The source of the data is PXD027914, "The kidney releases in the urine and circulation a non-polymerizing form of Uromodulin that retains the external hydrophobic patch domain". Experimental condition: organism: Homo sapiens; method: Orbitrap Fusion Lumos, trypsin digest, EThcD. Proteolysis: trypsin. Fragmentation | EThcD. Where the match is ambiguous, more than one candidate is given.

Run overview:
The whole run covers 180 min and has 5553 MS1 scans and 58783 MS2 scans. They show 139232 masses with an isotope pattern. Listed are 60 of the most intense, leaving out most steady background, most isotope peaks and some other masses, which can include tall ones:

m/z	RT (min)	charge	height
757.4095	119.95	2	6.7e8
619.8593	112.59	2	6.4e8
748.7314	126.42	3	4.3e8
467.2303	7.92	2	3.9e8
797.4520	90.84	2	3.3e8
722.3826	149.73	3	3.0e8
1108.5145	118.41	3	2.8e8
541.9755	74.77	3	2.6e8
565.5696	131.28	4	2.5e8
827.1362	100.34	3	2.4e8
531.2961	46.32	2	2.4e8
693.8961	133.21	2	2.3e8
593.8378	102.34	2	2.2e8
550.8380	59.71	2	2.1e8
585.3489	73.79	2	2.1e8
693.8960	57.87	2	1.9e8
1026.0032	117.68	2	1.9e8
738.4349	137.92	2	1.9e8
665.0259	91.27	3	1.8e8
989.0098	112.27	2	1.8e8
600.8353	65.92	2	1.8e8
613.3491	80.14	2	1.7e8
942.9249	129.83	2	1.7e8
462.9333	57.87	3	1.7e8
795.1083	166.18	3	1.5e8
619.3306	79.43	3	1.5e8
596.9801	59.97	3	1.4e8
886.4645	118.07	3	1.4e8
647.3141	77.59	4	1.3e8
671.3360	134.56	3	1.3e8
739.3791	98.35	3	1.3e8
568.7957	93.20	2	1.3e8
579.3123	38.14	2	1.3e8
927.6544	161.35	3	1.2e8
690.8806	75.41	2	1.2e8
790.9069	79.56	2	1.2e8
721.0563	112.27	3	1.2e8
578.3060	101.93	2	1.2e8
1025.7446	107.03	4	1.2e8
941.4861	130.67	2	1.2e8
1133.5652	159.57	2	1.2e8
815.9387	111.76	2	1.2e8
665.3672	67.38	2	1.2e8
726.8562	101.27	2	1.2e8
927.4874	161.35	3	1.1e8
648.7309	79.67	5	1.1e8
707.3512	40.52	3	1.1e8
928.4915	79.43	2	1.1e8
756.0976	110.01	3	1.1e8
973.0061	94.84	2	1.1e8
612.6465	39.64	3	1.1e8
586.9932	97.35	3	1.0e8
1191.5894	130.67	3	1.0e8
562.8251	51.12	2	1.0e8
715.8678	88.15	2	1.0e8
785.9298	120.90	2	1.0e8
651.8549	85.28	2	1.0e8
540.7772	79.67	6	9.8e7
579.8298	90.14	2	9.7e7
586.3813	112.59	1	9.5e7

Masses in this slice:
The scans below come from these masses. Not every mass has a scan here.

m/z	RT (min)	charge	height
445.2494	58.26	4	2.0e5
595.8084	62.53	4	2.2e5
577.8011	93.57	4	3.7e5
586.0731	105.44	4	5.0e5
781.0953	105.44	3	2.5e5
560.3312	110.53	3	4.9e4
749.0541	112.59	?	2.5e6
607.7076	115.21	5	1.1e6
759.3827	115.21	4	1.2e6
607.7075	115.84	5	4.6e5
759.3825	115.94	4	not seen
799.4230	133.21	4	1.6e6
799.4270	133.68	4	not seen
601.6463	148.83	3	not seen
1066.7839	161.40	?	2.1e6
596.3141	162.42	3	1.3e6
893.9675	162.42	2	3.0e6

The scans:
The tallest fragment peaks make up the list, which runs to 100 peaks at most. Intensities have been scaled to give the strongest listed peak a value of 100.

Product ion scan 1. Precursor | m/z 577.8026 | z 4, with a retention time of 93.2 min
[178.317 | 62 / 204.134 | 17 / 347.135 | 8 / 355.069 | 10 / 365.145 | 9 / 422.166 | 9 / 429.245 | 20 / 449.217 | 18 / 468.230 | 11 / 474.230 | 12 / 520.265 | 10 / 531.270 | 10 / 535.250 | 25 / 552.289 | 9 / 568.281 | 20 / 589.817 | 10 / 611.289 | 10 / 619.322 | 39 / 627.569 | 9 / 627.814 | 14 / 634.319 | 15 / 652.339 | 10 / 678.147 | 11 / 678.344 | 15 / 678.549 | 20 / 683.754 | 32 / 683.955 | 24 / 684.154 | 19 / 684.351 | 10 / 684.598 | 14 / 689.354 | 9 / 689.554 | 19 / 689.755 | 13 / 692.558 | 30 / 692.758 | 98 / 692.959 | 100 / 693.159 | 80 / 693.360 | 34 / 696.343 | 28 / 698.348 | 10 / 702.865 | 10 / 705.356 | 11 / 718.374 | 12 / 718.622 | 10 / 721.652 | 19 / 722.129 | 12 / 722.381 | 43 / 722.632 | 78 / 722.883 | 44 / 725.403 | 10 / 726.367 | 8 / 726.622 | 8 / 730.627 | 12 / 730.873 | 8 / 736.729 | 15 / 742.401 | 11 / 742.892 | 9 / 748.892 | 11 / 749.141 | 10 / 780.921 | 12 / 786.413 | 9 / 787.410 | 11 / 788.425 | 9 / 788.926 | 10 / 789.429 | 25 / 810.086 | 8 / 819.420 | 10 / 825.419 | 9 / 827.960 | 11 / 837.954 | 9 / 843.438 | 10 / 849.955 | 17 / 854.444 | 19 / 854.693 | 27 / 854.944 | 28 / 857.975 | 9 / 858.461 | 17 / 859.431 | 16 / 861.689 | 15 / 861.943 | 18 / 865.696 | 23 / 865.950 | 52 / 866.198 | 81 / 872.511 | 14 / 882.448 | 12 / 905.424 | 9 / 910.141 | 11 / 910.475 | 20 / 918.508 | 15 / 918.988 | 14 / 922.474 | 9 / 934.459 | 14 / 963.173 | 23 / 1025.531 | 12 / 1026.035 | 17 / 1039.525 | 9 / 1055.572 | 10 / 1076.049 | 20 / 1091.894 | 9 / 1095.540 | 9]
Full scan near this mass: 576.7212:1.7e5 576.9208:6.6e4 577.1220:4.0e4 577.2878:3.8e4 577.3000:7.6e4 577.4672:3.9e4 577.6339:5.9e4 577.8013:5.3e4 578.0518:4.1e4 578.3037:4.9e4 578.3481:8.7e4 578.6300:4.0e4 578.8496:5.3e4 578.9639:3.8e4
Top candidate: NQDVHTIKWDHTVFEALVR
Match confidence: 0.90
Not ruled out: none found
Fragment annotation: 474.23 is c4 | 531.27 is c13 3+ | 611.29 is c5 | 627.81 is c10 2+ | 678.34 is y11-NH3 2+ | 696.34 is c11 2+ | 742.89 is z12 2+ | 825.42 is c7 | 849.96 is z14 2+ | 918.51 is z8 | 934.46 is c15 2+ | 1025.53 is z17 2+ | 1026.04 is z17 2+ iso1 | 1055.57 is z9 | 1076.05 is c18 2+

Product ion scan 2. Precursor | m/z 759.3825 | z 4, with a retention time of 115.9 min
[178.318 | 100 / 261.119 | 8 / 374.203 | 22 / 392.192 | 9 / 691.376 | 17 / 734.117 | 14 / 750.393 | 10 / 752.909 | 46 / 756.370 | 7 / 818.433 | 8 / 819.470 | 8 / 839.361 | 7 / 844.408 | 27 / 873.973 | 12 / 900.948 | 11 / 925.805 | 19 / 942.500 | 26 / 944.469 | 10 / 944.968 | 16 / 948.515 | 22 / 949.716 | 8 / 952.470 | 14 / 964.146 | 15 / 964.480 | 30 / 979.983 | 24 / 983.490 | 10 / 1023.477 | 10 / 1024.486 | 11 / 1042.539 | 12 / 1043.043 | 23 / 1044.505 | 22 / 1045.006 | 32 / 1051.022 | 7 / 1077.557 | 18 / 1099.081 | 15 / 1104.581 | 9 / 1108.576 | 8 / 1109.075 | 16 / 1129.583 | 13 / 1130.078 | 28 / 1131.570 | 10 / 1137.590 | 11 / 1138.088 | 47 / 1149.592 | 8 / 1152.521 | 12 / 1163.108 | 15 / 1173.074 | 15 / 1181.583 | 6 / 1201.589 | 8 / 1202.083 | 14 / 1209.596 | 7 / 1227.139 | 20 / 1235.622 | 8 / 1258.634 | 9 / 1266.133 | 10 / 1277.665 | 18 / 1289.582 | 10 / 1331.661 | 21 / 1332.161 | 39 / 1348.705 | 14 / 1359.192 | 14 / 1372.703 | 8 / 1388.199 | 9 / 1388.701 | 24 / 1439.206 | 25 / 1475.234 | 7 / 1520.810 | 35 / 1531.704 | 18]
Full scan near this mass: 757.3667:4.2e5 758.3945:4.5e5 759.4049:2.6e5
Top candidate: AGDLFIGKEEASLREIHEALQQTYC[Carbamidomethyl]R
Match confidence: 0.99
Not ruled out: none found
Fragment annotation: 261.12 is c3 | 374.20 is c4 | 691.38 is c7 | 752.91 is c14 2+ | 818.43 is c22 3+ | 819.47 is c8 | 839.36 is z6 | 844.41 is z13 2+ | 873.97 is c16 2+ | 900.95 is z14 2+ | 925.81 is z23 3+ | 942.50 is c17 2+ | 944.47 is z15 2+ | 944.97 is z15 2+ iso1 | 948.52 is c9 | 952.47 is y15 2+ | 964.15 is z24 3+ | 964.48 is z24 3+ iso1 | 979.98 is z16 2+ | 1023.48 is z8 | 1024.49 is z8+H | 1042.54 is c19 2+ | 1043.04 is c19 2+ iso1 | 1044.51 is z17 2+ | 1045.01 is z17 2+ iso1 | 1077.56 is c10 | 1099.08 is c20 2+ | 1131.57 is b11 | 1152.52 is z9 | 1163.11 is c21 2+ | 1173.07 is z19 2+ | 1201.59 is z20 2+ | 1202.08 is z20 2+ iso1 | 1209.60 is y20 2+ | 1227.14 is c22 2+ | 1235.62 is c12 | 1266.13 is y21 2+ | 1277.67 is c23 2+ | 1289.58 is z10 | 1348.71 is c13 | 1359.19 is c24 2+ | 1388.20 is z23 2+ | 1388.70 is z23 2+ iso1 | 1439.21 is c25 2+ | 1531.70 is z12

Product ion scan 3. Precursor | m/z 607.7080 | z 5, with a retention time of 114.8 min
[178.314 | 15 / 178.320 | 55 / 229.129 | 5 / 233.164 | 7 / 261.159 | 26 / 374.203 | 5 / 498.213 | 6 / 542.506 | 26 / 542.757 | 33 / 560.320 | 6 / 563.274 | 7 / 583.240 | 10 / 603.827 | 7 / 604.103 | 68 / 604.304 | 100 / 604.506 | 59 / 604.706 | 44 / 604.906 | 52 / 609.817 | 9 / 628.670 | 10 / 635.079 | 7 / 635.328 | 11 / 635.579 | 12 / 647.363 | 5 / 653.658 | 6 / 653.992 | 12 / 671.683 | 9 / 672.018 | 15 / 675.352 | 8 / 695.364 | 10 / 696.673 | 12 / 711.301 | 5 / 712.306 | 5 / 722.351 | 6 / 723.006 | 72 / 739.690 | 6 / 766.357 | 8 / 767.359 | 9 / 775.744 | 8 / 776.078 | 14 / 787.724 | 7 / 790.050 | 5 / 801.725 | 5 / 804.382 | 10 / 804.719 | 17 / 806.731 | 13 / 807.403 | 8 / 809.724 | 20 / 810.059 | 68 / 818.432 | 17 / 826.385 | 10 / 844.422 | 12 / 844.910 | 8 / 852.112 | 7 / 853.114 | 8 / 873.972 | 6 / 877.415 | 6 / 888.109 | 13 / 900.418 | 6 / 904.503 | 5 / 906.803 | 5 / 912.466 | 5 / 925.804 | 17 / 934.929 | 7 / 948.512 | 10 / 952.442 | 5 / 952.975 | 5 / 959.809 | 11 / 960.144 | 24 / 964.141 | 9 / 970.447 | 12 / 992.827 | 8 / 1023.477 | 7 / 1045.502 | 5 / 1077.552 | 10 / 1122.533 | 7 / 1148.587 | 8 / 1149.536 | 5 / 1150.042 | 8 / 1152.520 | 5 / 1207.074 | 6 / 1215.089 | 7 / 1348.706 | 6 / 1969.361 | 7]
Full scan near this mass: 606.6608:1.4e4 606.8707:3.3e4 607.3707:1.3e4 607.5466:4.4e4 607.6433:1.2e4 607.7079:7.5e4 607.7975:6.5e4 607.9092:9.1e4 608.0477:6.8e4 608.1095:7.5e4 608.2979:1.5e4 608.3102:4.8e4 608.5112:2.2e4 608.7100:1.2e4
The same neutral mass as scan 2, at another charge. Recurring here: that scan's c10, c13, c16 2+, c22 3+, z8, z9, z23 3+ and z24 3+.
Top candidate: AGDLFIGKEEASLREIHEALQQTYC[Carbamidomethyl]R
Match confidence: 0.99
Not ruled out: none found
Fragment annotation: 374.20 is c4 | 498.21 is y3 | 563.27 is z13 3+ | 583.24 is z4 | 604.10 is prec-H2O 5+ | 604.30 is prec-NH3 5+ | 604.51 is prec-NH3 5+ iso1 | 604.71 is prec-NH3 5+ iso2 | 604.91 is prec-NH3 5+ iso3 | 628.67 is c17 3+ | 653.66 is z16 3+ | 653.99 is z16 3+ iso1 | 671.68 is c18 3+ | 672.02 is c18 3+ iso1 | 695.36 is c19 3+ | 696.67 is z17 3+ | 711.30 is z5 | 712.31 is z5+H | 739.69 is z18 3+ | 766.36 is z12 2+ | 775.74 is c21 3+ | 776.08 is c21 3+ iso1 | 787.72 is y19 3+ | 806.73 is y20 3+ | 818.43 is c22 3+ | 852.11 is c23 3+ | 873.97 is c16 2+ | 888.11 is z22 3+ | 925.80 is z23 3+ | 948.51 is c9 | 952.44 is z7 | 959.81 is c25 3+ | 960.14 is c25 3+ iso1 | 964.14 is z24 3+ | 1023.48 is z8 | 1077.55 is c10 | 1148.59 is c11 | 1152.52 is z9 | 1348.71 is c13

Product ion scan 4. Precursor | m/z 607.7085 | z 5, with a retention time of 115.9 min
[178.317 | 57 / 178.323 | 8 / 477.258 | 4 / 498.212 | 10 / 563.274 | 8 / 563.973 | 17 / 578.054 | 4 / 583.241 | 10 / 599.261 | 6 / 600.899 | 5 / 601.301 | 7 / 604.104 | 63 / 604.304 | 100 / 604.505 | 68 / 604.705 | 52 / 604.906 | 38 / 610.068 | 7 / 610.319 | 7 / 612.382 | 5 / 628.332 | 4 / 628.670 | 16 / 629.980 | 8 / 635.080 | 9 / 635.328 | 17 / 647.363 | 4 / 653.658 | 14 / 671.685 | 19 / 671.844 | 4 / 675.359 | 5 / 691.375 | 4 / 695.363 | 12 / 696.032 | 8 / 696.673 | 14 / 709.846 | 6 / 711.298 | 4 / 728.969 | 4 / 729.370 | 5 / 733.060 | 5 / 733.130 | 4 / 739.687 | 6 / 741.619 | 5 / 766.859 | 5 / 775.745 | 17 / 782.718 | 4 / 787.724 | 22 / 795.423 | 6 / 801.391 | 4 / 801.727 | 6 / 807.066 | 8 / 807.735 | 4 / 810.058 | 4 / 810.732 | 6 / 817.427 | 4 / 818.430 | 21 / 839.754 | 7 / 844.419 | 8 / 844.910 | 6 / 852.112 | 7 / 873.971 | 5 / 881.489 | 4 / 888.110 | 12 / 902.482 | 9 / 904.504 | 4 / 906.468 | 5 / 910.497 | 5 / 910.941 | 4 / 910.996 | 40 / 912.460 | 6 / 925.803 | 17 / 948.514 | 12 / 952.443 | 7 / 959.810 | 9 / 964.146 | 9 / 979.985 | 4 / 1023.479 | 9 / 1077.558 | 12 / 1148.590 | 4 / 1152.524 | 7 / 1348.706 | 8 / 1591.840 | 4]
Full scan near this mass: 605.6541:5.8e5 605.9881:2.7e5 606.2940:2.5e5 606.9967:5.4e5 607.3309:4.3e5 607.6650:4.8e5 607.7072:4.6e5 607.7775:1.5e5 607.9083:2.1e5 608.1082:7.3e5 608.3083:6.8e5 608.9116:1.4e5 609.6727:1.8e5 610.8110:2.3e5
The same precursor as scan 3. Recurring here: that scan's z9, z13 3+, z16 3+, z17 3+, z18 3+, z22 3+, z23 3+ and z24 3+.
Top candidate: AGDLFIGKEEASLREIHEALQQTYC[Carbamidomethyl]R
Match confidence: 0.99
Not ruled out: none found
Fragment annotation: 498.21 is y3 | 563.27 is z13 3+ | 583.24 is z4 | 599.26 is y4 | 604.10 is prec-H2O 5+ | 604.30 is prec-NH3 5+ | 604.51 is prec-NH3 5+ iso1 | 604.71 is prec-NH3 5+ iso2 | 604.91 is prec-NH3 5+ iso3 | 628.67 is c17 3+ | 629.98 is z15 3+ | 653.66 is z16 3+ | 671.69 is c18 3+ | 691.38 is c7 | 695.36 is c19 3+ | 696.67 is z17 3+ | 709.85 is y11 2+ | 711.30 is z5 | 733.06 is c20 3+ | 739.69 is z18 3+ | 775.75 is c21 3+ | 787.72 is y19 3+ | 801.39 is z20 3+ | 801.73 is z20 3+ iso1 | 817.43 is c15 2+ | 818.43 is c22 3+ | 852.11 is c23 3+ | 873.97 is c16 2+ | 888.11 is z22 3+ | 906.47 is c24 3+ | 925.80 is z23 3+ | 948.51 is c9 | 952.44 is z7 | 959.81 is c25 3+ | 964.15 is z24 3+ | 979.99 is z16 2+ | 1023.48 is z8 | 1077.56 is c10 | 1148.59 is c11 | 1152.52 is z9 | 1348.71 is c13

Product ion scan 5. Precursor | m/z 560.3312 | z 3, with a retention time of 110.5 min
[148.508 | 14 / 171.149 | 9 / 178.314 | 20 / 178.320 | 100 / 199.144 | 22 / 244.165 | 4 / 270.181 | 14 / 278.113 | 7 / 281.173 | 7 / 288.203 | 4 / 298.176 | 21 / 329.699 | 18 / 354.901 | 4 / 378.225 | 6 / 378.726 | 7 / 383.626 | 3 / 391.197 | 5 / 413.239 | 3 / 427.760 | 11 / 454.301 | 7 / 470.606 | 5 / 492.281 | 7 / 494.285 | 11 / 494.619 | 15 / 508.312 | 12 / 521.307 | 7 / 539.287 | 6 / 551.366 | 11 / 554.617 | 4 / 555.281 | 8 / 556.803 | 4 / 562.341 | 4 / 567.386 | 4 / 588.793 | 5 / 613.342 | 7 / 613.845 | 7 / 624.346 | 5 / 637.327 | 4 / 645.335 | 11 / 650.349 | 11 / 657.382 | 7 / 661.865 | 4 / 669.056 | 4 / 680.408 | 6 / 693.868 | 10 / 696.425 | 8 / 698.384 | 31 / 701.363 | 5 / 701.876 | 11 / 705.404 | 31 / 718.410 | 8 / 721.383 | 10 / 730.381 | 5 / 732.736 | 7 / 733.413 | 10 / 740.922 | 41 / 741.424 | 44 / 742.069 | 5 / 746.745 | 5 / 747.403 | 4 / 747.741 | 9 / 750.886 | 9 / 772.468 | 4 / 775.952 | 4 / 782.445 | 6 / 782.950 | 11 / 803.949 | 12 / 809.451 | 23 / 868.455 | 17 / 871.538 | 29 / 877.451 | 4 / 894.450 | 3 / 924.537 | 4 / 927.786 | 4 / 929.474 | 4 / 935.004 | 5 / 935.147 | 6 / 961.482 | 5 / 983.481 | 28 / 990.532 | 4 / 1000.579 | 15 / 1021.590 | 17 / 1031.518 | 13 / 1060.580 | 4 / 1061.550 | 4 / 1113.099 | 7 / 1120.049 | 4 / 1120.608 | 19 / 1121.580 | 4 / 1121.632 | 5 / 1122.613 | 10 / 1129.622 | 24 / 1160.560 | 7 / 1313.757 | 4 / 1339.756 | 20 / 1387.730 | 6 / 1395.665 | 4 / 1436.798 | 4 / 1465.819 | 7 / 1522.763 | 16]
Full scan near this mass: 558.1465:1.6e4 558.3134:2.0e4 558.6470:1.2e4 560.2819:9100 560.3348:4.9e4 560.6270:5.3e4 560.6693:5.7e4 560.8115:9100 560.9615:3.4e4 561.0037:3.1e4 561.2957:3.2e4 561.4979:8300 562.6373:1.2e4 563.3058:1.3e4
Top candidate: VVAPPPPPVEELPLPK
Match confidence: 0.99
Not ruled out: none found
Fragment annotation: 171.15 is a2 | 199.14 is b2 | 244.17 is y2 | 270.18 is b3 | 413.24 is y7 2+ | 454.30 is y4 | 470.61 is y13 3+ | 494.29 is y14 3+ | 494.62 is y14 3+ iso1 | 551.37 is z5 | 567.39 is y5 | 680.41 is z6 | 696.43 is y6 | 705.40 is y13 2+ | 740.92 is y14 2+ | 741.42 is y14 2+ iso1 | 772.47 is c8 | 782.45 is z15 2+ | 809.45 is z7 | 871.54 is c9 | 924.54 is y8 | 1000.58 is c10 | 1021.59 is y9 | 1129.62 is c11 | 1339.76 is c13 | 1465.82 is z14+H

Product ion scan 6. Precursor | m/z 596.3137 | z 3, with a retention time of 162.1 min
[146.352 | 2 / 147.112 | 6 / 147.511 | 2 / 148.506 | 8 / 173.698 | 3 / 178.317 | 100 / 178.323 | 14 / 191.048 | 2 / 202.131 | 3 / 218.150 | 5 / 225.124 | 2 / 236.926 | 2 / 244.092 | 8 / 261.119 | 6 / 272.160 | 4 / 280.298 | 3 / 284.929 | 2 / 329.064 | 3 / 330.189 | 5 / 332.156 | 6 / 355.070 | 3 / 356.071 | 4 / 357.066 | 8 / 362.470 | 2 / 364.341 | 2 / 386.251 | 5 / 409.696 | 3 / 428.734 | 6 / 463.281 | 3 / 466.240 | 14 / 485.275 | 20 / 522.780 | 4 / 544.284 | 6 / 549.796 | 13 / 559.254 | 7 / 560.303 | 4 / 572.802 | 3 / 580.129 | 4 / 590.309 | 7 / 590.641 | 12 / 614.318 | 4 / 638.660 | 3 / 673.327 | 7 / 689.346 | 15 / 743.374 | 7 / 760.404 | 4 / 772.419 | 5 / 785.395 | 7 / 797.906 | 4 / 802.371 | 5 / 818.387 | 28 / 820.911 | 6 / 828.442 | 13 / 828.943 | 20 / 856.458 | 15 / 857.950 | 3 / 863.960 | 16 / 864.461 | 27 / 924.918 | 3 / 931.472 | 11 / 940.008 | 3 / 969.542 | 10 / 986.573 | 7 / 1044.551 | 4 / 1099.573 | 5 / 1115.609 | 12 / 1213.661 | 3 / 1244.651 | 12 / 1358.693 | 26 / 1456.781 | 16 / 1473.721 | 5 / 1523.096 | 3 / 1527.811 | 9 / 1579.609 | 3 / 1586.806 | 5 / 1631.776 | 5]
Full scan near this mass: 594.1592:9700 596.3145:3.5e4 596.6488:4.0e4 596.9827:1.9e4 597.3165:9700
Top candidate: DQAMILALLEENDLAK
Match confidence: 0.99
Not ruled out: none found
Fragment annotation: 147.11 is y1 | 202.13 is z2 | 218.15 is y2 | 244.09 is b2 | 261.12 is c2 | 332.16 is c3 | 409.70 is y7 2+ | 466.24 is y8 2+ | 522.78 is y9 2+ | 544.28 is z5 | 559.25 is b5 | 560.30 is y5 | 590.31 is prec-H2O 3+ | 590.64 is prec-NH3 3+ | 673.33 is z6 | 689.35 is y6 | 743.37 is b7 | 760.40 is c7 | 772.42 is y14 2+ | 802.37 is z7 | 818.39 is y7 | 828.44 is z15 2+ | 828.94 is z15 2+ iso1 | 856.46 is b8 | 931.47 is y8 | 969.54 is b9 | 986.57 is c9 | 1044.55 is y9 | 1099.57 is z10 | 1213.66 is z11+H | 1244.65 is c11 | 1358.69 is c12 | 1456.78 is z13 | 1473.72 is c13 | 1527.81 is z14 | 1586.81 is c14

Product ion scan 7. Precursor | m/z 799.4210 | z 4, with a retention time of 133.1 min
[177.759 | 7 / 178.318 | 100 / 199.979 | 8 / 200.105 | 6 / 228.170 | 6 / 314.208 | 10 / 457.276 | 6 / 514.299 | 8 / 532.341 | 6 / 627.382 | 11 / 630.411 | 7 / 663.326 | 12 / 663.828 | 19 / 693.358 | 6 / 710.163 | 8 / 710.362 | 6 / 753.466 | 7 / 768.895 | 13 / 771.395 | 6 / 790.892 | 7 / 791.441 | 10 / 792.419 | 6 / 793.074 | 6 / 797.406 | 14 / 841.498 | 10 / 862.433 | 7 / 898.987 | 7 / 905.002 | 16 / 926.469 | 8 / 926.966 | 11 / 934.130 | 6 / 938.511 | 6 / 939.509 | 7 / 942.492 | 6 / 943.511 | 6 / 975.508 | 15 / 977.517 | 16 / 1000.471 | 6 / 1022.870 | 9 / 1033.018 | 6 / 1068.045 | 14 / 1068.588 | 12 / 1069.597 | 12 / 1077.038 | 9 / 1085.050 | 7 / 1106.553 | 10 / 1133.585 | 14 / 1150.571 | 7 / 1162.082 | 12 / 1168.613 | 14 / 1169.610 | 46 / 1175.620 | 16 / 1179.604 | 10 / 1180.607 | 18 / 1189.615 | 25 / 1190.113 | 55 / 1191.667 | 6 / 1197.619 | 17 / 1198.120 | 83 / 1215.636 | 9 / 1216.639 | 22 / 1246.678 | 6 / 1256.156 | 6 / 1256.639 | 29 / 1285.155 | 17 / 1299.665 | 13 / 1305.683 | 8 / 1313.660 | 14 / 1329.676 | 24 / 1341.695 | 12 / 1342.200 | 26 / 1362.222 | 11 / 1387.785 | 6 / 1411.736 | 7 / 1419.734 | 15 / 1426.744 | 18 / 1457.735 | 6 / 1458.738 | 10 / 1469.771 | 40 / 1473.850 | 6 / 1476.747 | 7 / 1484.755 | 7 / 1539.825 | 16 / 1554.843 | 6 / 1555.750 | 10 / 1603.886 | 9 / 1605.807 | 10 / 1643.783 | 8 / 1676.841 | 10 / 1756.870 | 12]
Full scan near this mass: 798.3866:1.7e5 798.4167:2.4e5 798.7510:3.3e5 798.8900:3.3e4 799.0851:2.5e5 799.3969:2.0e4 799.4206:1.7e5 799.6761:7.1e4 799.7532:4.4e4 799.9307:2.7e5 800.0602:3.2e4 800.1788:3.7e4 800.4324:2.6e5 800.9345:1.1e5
Top candidate: LPAGTGIEPVVTC[Carbamidomethyl]SHGEVKDFSVLVLDNIK
Match confidence: 0.90
Not ruled out: none found
Fragment annotation: 228.17 is c2 | 457.28 is c5 | 514.30 is c6 | 627.38 is c7 | 768.90 is c15 2+ | 797.41 is c16 2+ | 898.99 is z16 2+ | 942.49 is z17 2+ | 975.51 is c19 2+ | 1033.02 is c20 2+ | 1106.55 is c21 2+ | 1246.68 is z11 | 1256.16 is c24 2+ | 1285.16 is z23 2+ | 1305.68 is c25 2+ | 1341.70 is z24 2+ | 1342.20 is z24 2+ iso1 | 1362.22 is c26 2+ | 1419.73 is c27 2+ | 1473.85 is z13 | 1476.75 is c28 2+ | 1484.76 is z28 2+ | 1603.89 is z14+H

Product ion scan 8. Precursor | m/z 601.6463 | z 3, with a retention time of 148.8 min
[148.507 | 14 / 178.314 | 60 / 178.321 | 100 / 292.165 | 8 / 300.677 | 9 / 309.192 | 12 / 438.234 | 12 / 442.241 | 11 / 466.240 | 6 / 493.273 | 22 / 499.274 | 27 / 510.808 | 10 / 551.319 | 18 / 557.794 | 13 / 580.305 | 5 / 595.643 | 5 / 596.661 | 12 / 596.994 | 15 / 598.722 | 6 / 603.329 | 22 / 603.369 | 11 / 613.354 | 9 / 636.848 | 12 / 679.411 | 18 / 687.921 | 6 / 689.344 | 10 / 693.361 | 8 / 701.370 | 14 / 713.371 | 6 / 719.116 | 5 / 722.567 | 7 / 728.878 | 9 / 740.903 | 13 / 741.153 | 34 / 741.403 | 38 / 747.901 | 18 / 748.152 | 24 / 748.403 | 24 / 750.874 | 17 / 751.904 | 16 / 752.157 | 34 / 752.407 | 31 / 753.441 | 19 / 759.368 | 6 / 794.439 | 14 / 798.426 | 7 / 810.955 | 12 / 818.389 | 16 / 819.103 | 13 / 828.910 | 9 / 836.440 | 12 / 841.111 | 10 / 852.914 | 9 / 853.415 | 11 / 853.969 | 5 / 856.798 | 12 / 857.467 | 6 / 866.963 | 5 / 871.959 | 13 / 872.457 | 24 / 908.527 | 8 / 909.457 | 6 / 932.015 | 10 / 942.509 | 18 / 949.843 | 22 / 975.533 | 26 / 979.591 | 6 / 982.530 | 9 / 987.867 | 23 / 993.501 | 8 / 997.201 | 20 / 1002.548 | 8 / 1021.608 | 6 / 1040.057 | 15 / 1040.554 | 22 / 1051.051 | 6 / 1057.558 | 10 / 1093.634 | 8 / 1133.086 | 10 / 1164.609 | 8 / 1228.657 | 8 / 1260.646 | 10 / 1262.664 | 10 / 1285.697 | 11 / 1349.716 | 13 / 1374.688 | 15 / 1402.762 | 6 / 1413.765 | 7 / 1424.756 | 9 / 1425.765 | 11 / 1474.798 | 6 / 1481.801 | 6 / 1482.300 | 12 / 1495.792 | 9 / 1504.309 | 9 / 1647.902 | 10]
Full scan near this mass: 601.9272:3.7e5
Compared with scan 6, this peptide measures about 16.00 Da heavier. Recurring here: scan 6's y6, y7 and y8 2+. Moved by the same mass: that scan's b7 to 759.37, b8 to 872.46, c9 to 1002.55, c11 to 1260.65, c12 to 1374.69.
Top candidate: DQAM[Oxidation]ILALLEENDLAK
Match confidence: 0.90
Not ruled out: none found
Fragment annotation: 466.24 is y8 2+ | 595.64 is prec-H2O 3+ | 689.34 is y6 | 759.37 is b7 | 818.39 is y7 | 836.44 is z15 2+ | 872.46 is b8 | 1002.55 is c9 | 1228.66 is y11 | 1260.65 is c11 | 1374.69 is c12

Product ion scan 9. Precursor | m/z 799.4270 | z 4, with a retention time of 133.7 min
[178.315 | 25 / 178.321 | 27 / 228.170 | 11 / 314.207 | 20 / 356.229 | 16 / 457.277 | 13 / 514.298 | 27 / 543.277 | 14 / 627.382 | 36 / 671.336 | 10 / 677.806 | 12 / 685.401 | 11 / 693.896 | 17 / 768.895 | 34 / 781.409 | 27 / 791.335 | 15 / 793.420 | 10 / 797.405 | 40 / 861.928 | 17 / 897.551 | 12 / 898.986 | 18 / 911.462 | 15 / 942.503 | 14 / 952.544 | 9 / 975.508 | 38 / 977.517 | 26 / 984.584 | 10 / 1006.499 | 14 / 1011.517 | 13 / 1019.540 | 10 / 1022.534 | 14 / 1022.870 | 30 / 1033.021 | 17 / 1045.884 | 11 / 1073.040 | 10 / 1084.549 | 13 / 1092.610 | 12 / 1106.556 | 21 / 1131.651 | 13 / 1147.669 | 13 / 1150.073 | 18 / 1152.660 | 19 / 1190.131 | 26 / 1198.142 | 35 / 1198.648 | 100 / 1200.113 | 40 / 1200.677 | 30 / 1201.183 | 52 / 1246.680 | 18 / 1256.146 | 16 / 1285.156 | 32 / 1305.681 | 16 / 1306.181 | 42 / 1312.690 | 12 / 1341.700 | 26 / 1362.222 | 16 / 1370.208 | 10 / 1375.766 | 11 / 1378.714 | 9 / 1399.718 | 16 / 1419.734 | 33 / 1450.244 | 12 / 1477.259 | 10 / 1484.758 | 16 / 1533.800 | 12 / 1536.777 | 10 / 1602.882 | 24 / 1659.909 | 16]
Same precursor as scan 7. The peaks in common include scan 7's c26 2+, c27 2+, z11, z16 2+, z17 2+, z23 2+, z24 2+ and z28 2+.
Top candidate: LPAGTGIEPVVTC[Carbamidomethyl]SHGEVKDFSVLVLDNIK
Match confidence: 0.99
Not ruled out: none found
Fragment annotation: 228.17 is c2 | 356.23 is c4 | 457.28 is c5 | 514.30 is c6 | 627.38 is c7 | 685.40 is z6 | 768.90 is c15 2+ | 797.41 is c16 2+ | 861.93 is c17 2+ | 897.55 is z8 | 898.99 is z16 2+ | 911.46 is c18 2+ | 942.50 is z17 2+ | 952.54 is c10 | 975.51 is c19 2+ | 984.58 is z9 | 1033.02 is c20 2+ | 1073.04 is z19 2+ | 1106.56 is c21 2+ | 1131.65 is z10 | 1147.67 is y10 | 1150.07 is c22 2+ | 1152.66 is c12 | 1246.68 is z11 | 1256.15 is c24 2+ | 1285.16 is z23 2+ | 1305.68 is c25 2+ | 1306.18 is c25 2+ iso1 | 1312.69 is c13 | 1341.70 is z24 2+ | 1362.22 is c26 2+ | 1370.21 is z25 2+ | 1399.72 is c14 | 1419.73 is c27 2+ | 1484.76 is z28 2+ | 1536.78 is c15 | 1602.88 is z14 | 1659.91 is z15

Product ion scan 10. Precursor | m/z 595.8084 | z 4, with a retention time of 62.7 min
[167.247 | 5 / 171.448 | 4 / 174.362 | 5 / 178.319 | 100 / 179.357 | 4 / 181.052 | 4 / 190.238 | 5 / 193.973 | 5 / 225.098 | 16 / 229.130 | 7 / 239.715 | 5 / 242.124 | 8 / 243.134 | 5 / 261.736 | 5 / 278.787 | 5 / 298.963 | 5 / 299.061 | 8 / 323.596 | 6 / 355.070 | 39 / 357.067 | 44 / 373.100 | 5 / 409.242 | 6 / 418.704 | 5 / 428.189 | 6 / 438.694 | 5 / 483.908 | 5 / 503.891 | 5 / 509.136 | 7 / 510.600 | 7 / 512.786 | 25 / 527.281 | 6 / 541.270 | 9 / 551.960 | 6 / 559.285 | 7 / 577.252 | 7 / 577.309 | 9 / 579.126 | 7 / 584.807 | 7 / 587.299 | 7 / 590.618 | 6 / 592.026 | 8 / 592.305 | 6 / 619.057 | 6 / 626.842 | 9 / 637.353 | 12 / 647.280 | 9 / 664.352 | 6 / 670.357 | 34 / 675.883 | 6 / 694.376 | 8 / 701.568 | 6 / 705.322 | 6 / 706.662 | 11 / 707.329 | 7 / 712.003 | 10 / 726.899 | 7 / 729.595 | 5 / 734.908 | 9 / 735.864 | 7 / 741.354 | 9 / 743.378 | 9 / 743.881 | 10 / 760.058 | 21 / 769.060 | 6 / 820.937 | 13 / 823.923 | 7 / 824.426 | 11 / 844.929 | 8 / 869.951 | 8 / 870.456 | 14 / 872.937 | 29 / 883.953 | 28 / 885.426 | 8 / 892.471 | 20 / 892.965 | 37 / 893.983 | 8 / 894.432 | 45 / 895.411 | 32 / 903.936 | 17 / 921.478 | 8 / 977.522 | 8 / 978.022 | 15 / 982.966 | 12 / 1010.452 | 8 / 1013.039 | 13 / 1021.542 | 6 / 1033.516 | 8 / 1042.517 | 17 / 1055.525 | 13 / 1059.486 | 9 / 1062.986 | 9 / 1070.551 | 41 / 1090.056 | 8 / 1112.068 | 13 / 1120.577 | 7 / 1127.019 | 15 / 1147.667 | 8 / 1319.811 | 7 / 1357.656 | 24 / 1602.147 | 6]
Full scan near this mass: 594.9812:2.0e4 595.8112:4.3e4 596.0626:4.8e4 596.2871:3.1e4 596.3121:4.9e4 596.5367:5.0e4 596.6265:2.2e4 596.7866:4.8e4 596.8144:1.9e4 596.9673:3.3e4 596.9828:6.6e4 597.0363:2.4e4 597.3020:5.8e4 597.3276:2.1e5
Top candidate: SHDALEASTLSVEKTTGEVHLR
Match confidence: 0.99
Not ruled out: none found
Fragment annotation: 225.10 is b2 | 242.12 is c2 | 409.24 is z3 | 428.19 is c4 | 512.79 is z9 2+ | 541.27 is c5 | 577.31 is z10 2+ | 626.84 is z11 2+ | 637.35 is z5 | 670.36 is z12 2+ | 694.38 is z6 | 726.90 is z13 2+ | 734.91 is y13 2+ | 741.35 is c7 | 743.38 is c14 2+ | 743.88 is c14 2+ iso1 | 820.94 is z15 2+ | 872.94 is c17 2+ | 977.52 is z18 2+ | 978.02 is z18 2+ iso1 | 1013.04 is z19 2+ | 1042.52 is c10 | 1055.53 is c20 2+ | 1070.55 is z20 2+ | 1112.07 is c21 2+ | 1357.66 is c13

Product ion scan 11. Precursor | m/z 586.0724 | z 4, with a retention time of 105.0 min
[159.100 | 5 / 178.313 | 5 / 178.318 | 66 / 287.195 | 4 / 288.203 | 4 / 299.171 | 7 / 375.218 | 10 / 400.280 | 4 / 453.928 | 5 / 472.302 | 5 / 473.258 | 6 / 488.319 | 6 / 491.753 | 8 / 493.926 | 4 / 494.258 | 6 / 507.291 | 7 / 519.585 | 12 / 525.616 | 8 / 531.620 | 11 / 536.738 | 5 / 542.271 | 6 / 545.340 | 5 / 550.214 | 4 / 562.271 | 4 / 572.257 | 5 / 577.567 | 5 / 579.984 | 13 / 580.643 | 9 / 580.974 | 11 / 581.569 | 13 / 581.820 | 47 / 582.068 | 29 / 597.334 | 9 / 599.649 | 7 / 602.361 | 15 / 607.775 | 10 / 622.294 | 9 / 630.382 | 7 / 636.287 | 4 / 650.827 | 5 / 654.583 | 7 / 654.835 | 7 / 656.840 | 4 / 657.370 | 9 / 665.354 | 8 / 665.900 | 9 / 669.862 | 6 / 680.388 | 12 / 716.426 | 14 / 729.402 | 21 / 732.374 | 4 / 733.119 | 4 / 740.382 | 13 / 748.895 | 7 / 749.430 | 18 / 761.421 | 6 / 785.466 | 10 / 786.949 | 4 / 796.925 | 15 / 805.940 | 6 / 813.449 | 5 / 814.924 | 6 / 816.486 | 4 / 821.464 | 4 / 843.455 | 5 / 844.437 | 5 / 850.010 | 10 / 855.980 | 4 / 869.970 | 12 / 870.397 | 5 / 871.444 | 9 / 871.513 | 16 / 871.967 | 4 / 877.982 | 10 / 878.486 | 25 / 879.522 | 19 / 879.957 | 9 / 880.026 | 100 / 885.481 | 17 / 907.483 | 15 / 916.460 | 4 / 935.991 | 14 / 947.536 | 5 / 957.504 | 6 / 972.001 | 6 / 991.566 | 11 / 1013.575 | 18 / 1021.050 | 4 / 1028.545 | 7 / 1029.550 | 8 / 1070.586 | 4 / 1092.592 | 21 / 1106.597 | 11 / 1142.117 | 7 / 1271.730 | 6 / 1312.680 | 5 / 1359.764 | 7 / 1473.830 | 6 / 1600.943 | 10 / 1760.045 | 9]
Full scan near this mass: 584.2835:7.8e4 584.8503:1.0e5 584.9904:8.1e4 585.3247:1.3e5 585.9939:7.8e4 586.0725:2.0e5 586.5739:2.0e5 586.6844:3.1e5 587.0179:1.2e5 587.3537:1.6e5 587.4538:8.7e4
Top candidate: KWVKPEDLNPNGTLFGGSLLR
Match confidence: 0.99
Not ruled out: none found
Fragment annotation: 159.10 is z1 | 288.20 is y2 | 375.22 is y7 2+ | 472.30 is z4 | 488.32 is y4 | 493.93 is b13 3+ | 494.26 is b13 3+ iso1 | 507.29 is c8 2+ | 531.62 is b14 3+ | 545.34 is y5 | 580.64 is b15 3+ | 580.97 is b15 3+ iso1 | 581.57 is prec-H2O 4+ | 581.82 is prec-NH3 4+ | 582.07 is prec-NH3 4+ iso1 | 599.65 is b16 3+ | 602.36 is y6 | 665.35 is z13 2+ | 669.86 is c11 2+ | 740.38 is b13 2+ | 748.90 is c13 2+ | 749.43 is y7 | 785.47 is c6 | 796.93 is b14 2+ | 907.48 is c16 2+ | 935.99 is c17 2+ | 947.54 is z9 | 1013.58 is c8 | 1092.59 is c20 2+

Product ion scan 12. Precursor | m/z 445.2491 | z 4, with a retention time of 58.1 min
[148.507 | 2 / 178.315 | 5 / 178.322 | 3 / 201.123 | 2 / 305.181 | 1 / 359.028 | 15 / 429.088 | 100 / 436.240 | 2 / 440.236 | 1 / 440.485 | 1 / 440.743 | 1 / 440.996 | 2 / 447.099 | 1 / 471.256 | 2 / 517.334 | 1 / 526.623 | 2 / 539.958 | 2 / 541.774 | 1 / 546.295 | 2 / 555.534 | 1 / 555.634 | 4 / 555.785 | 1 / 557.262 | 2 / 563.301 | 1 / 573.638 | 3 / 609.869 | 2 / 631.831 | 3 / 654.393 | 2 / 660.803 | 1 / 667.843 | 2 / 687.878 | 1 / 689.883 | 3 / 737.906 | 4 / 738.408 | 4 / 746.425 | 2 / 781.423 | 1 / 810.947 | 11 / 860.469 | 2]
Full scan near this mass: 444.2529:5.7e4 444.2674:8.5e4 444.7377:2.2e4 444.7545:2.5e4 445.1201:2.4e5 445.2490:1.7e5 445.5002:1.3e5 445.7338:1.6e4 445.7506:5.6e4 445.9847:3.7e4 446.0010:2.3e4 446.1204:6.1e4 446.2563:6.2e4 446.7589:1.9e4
Top candidate: LSSLVHLTPRPC[Carbamidomethyl]LER
Match confidence: 0.99
Not ruled out: none found
Fragment annotation: 201.12 is b2 | 305.18 is c3 | 440.74 is prec-H2O 4+ | 441.00 is prec-NH3 4+ | 517.33 is c5 | 526.62 is y13 3+ | 555.63 is y14 3+ | 563.30 is z9 2+ | 609.87 is c11 2+ | 631.83 is z10 2+ | 654.39 is c6 | 689.88 is c12 2+ | 737.91 is b13 2+ | 738.41 is b13 2+ iso1 | 746.43 is c13 2+ | 781.42 is z13 2+ | 810.95 is c14 2+

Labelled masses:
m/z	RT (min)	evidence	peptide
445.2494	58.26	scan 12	LSSLVHLTPRPC[Carbamidomethyl]LER
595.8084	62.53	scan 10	SHDALEASTLSVEKTTGEVHLR
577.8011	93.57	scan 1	NQDVHTIKWDHTVFEALVR
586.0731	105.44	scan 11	KWVKPEDLNPNGTLFGGSLLR
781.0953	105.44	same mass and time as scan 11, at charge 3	KWVKPEDLNPNGTLFGGSLLR
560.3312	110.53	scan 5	VVAPPPPPVEELPLPK
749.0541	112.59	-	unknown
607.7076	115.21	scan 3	AGDLFIGKEEASLREIHEALQQTYC[Carbamidomethyl]R
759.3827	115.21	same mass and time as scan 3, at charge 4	AGDLFIGKEEASLREIHEALQQTYC[Carbamidomethyl]R
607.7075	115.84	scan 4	AGDLFIGKEEASLREIHEALQQTYC[Carbamidomethyl]R
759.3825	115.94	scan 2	AGDLFIGKEEASLREIHEALQQTYC[Carbamidomethyl]R
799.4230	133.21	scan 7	LPAGTGIEPVVTC[Carbamidomethyl]SHGEVKDFSVLVLDNIK
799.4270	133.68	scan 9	LPAGTGIEPVVTC[Carbamidomethyl]SHGEVKDFSVLVLDNIK
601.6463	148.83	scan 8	DQAM[Oxidation]ILALLEENDLAK
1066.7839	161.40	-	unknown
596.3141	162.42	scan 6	DQAMILALLEENDLAK
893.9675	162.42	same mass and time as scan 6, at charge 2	DQAMILALLEENDLAK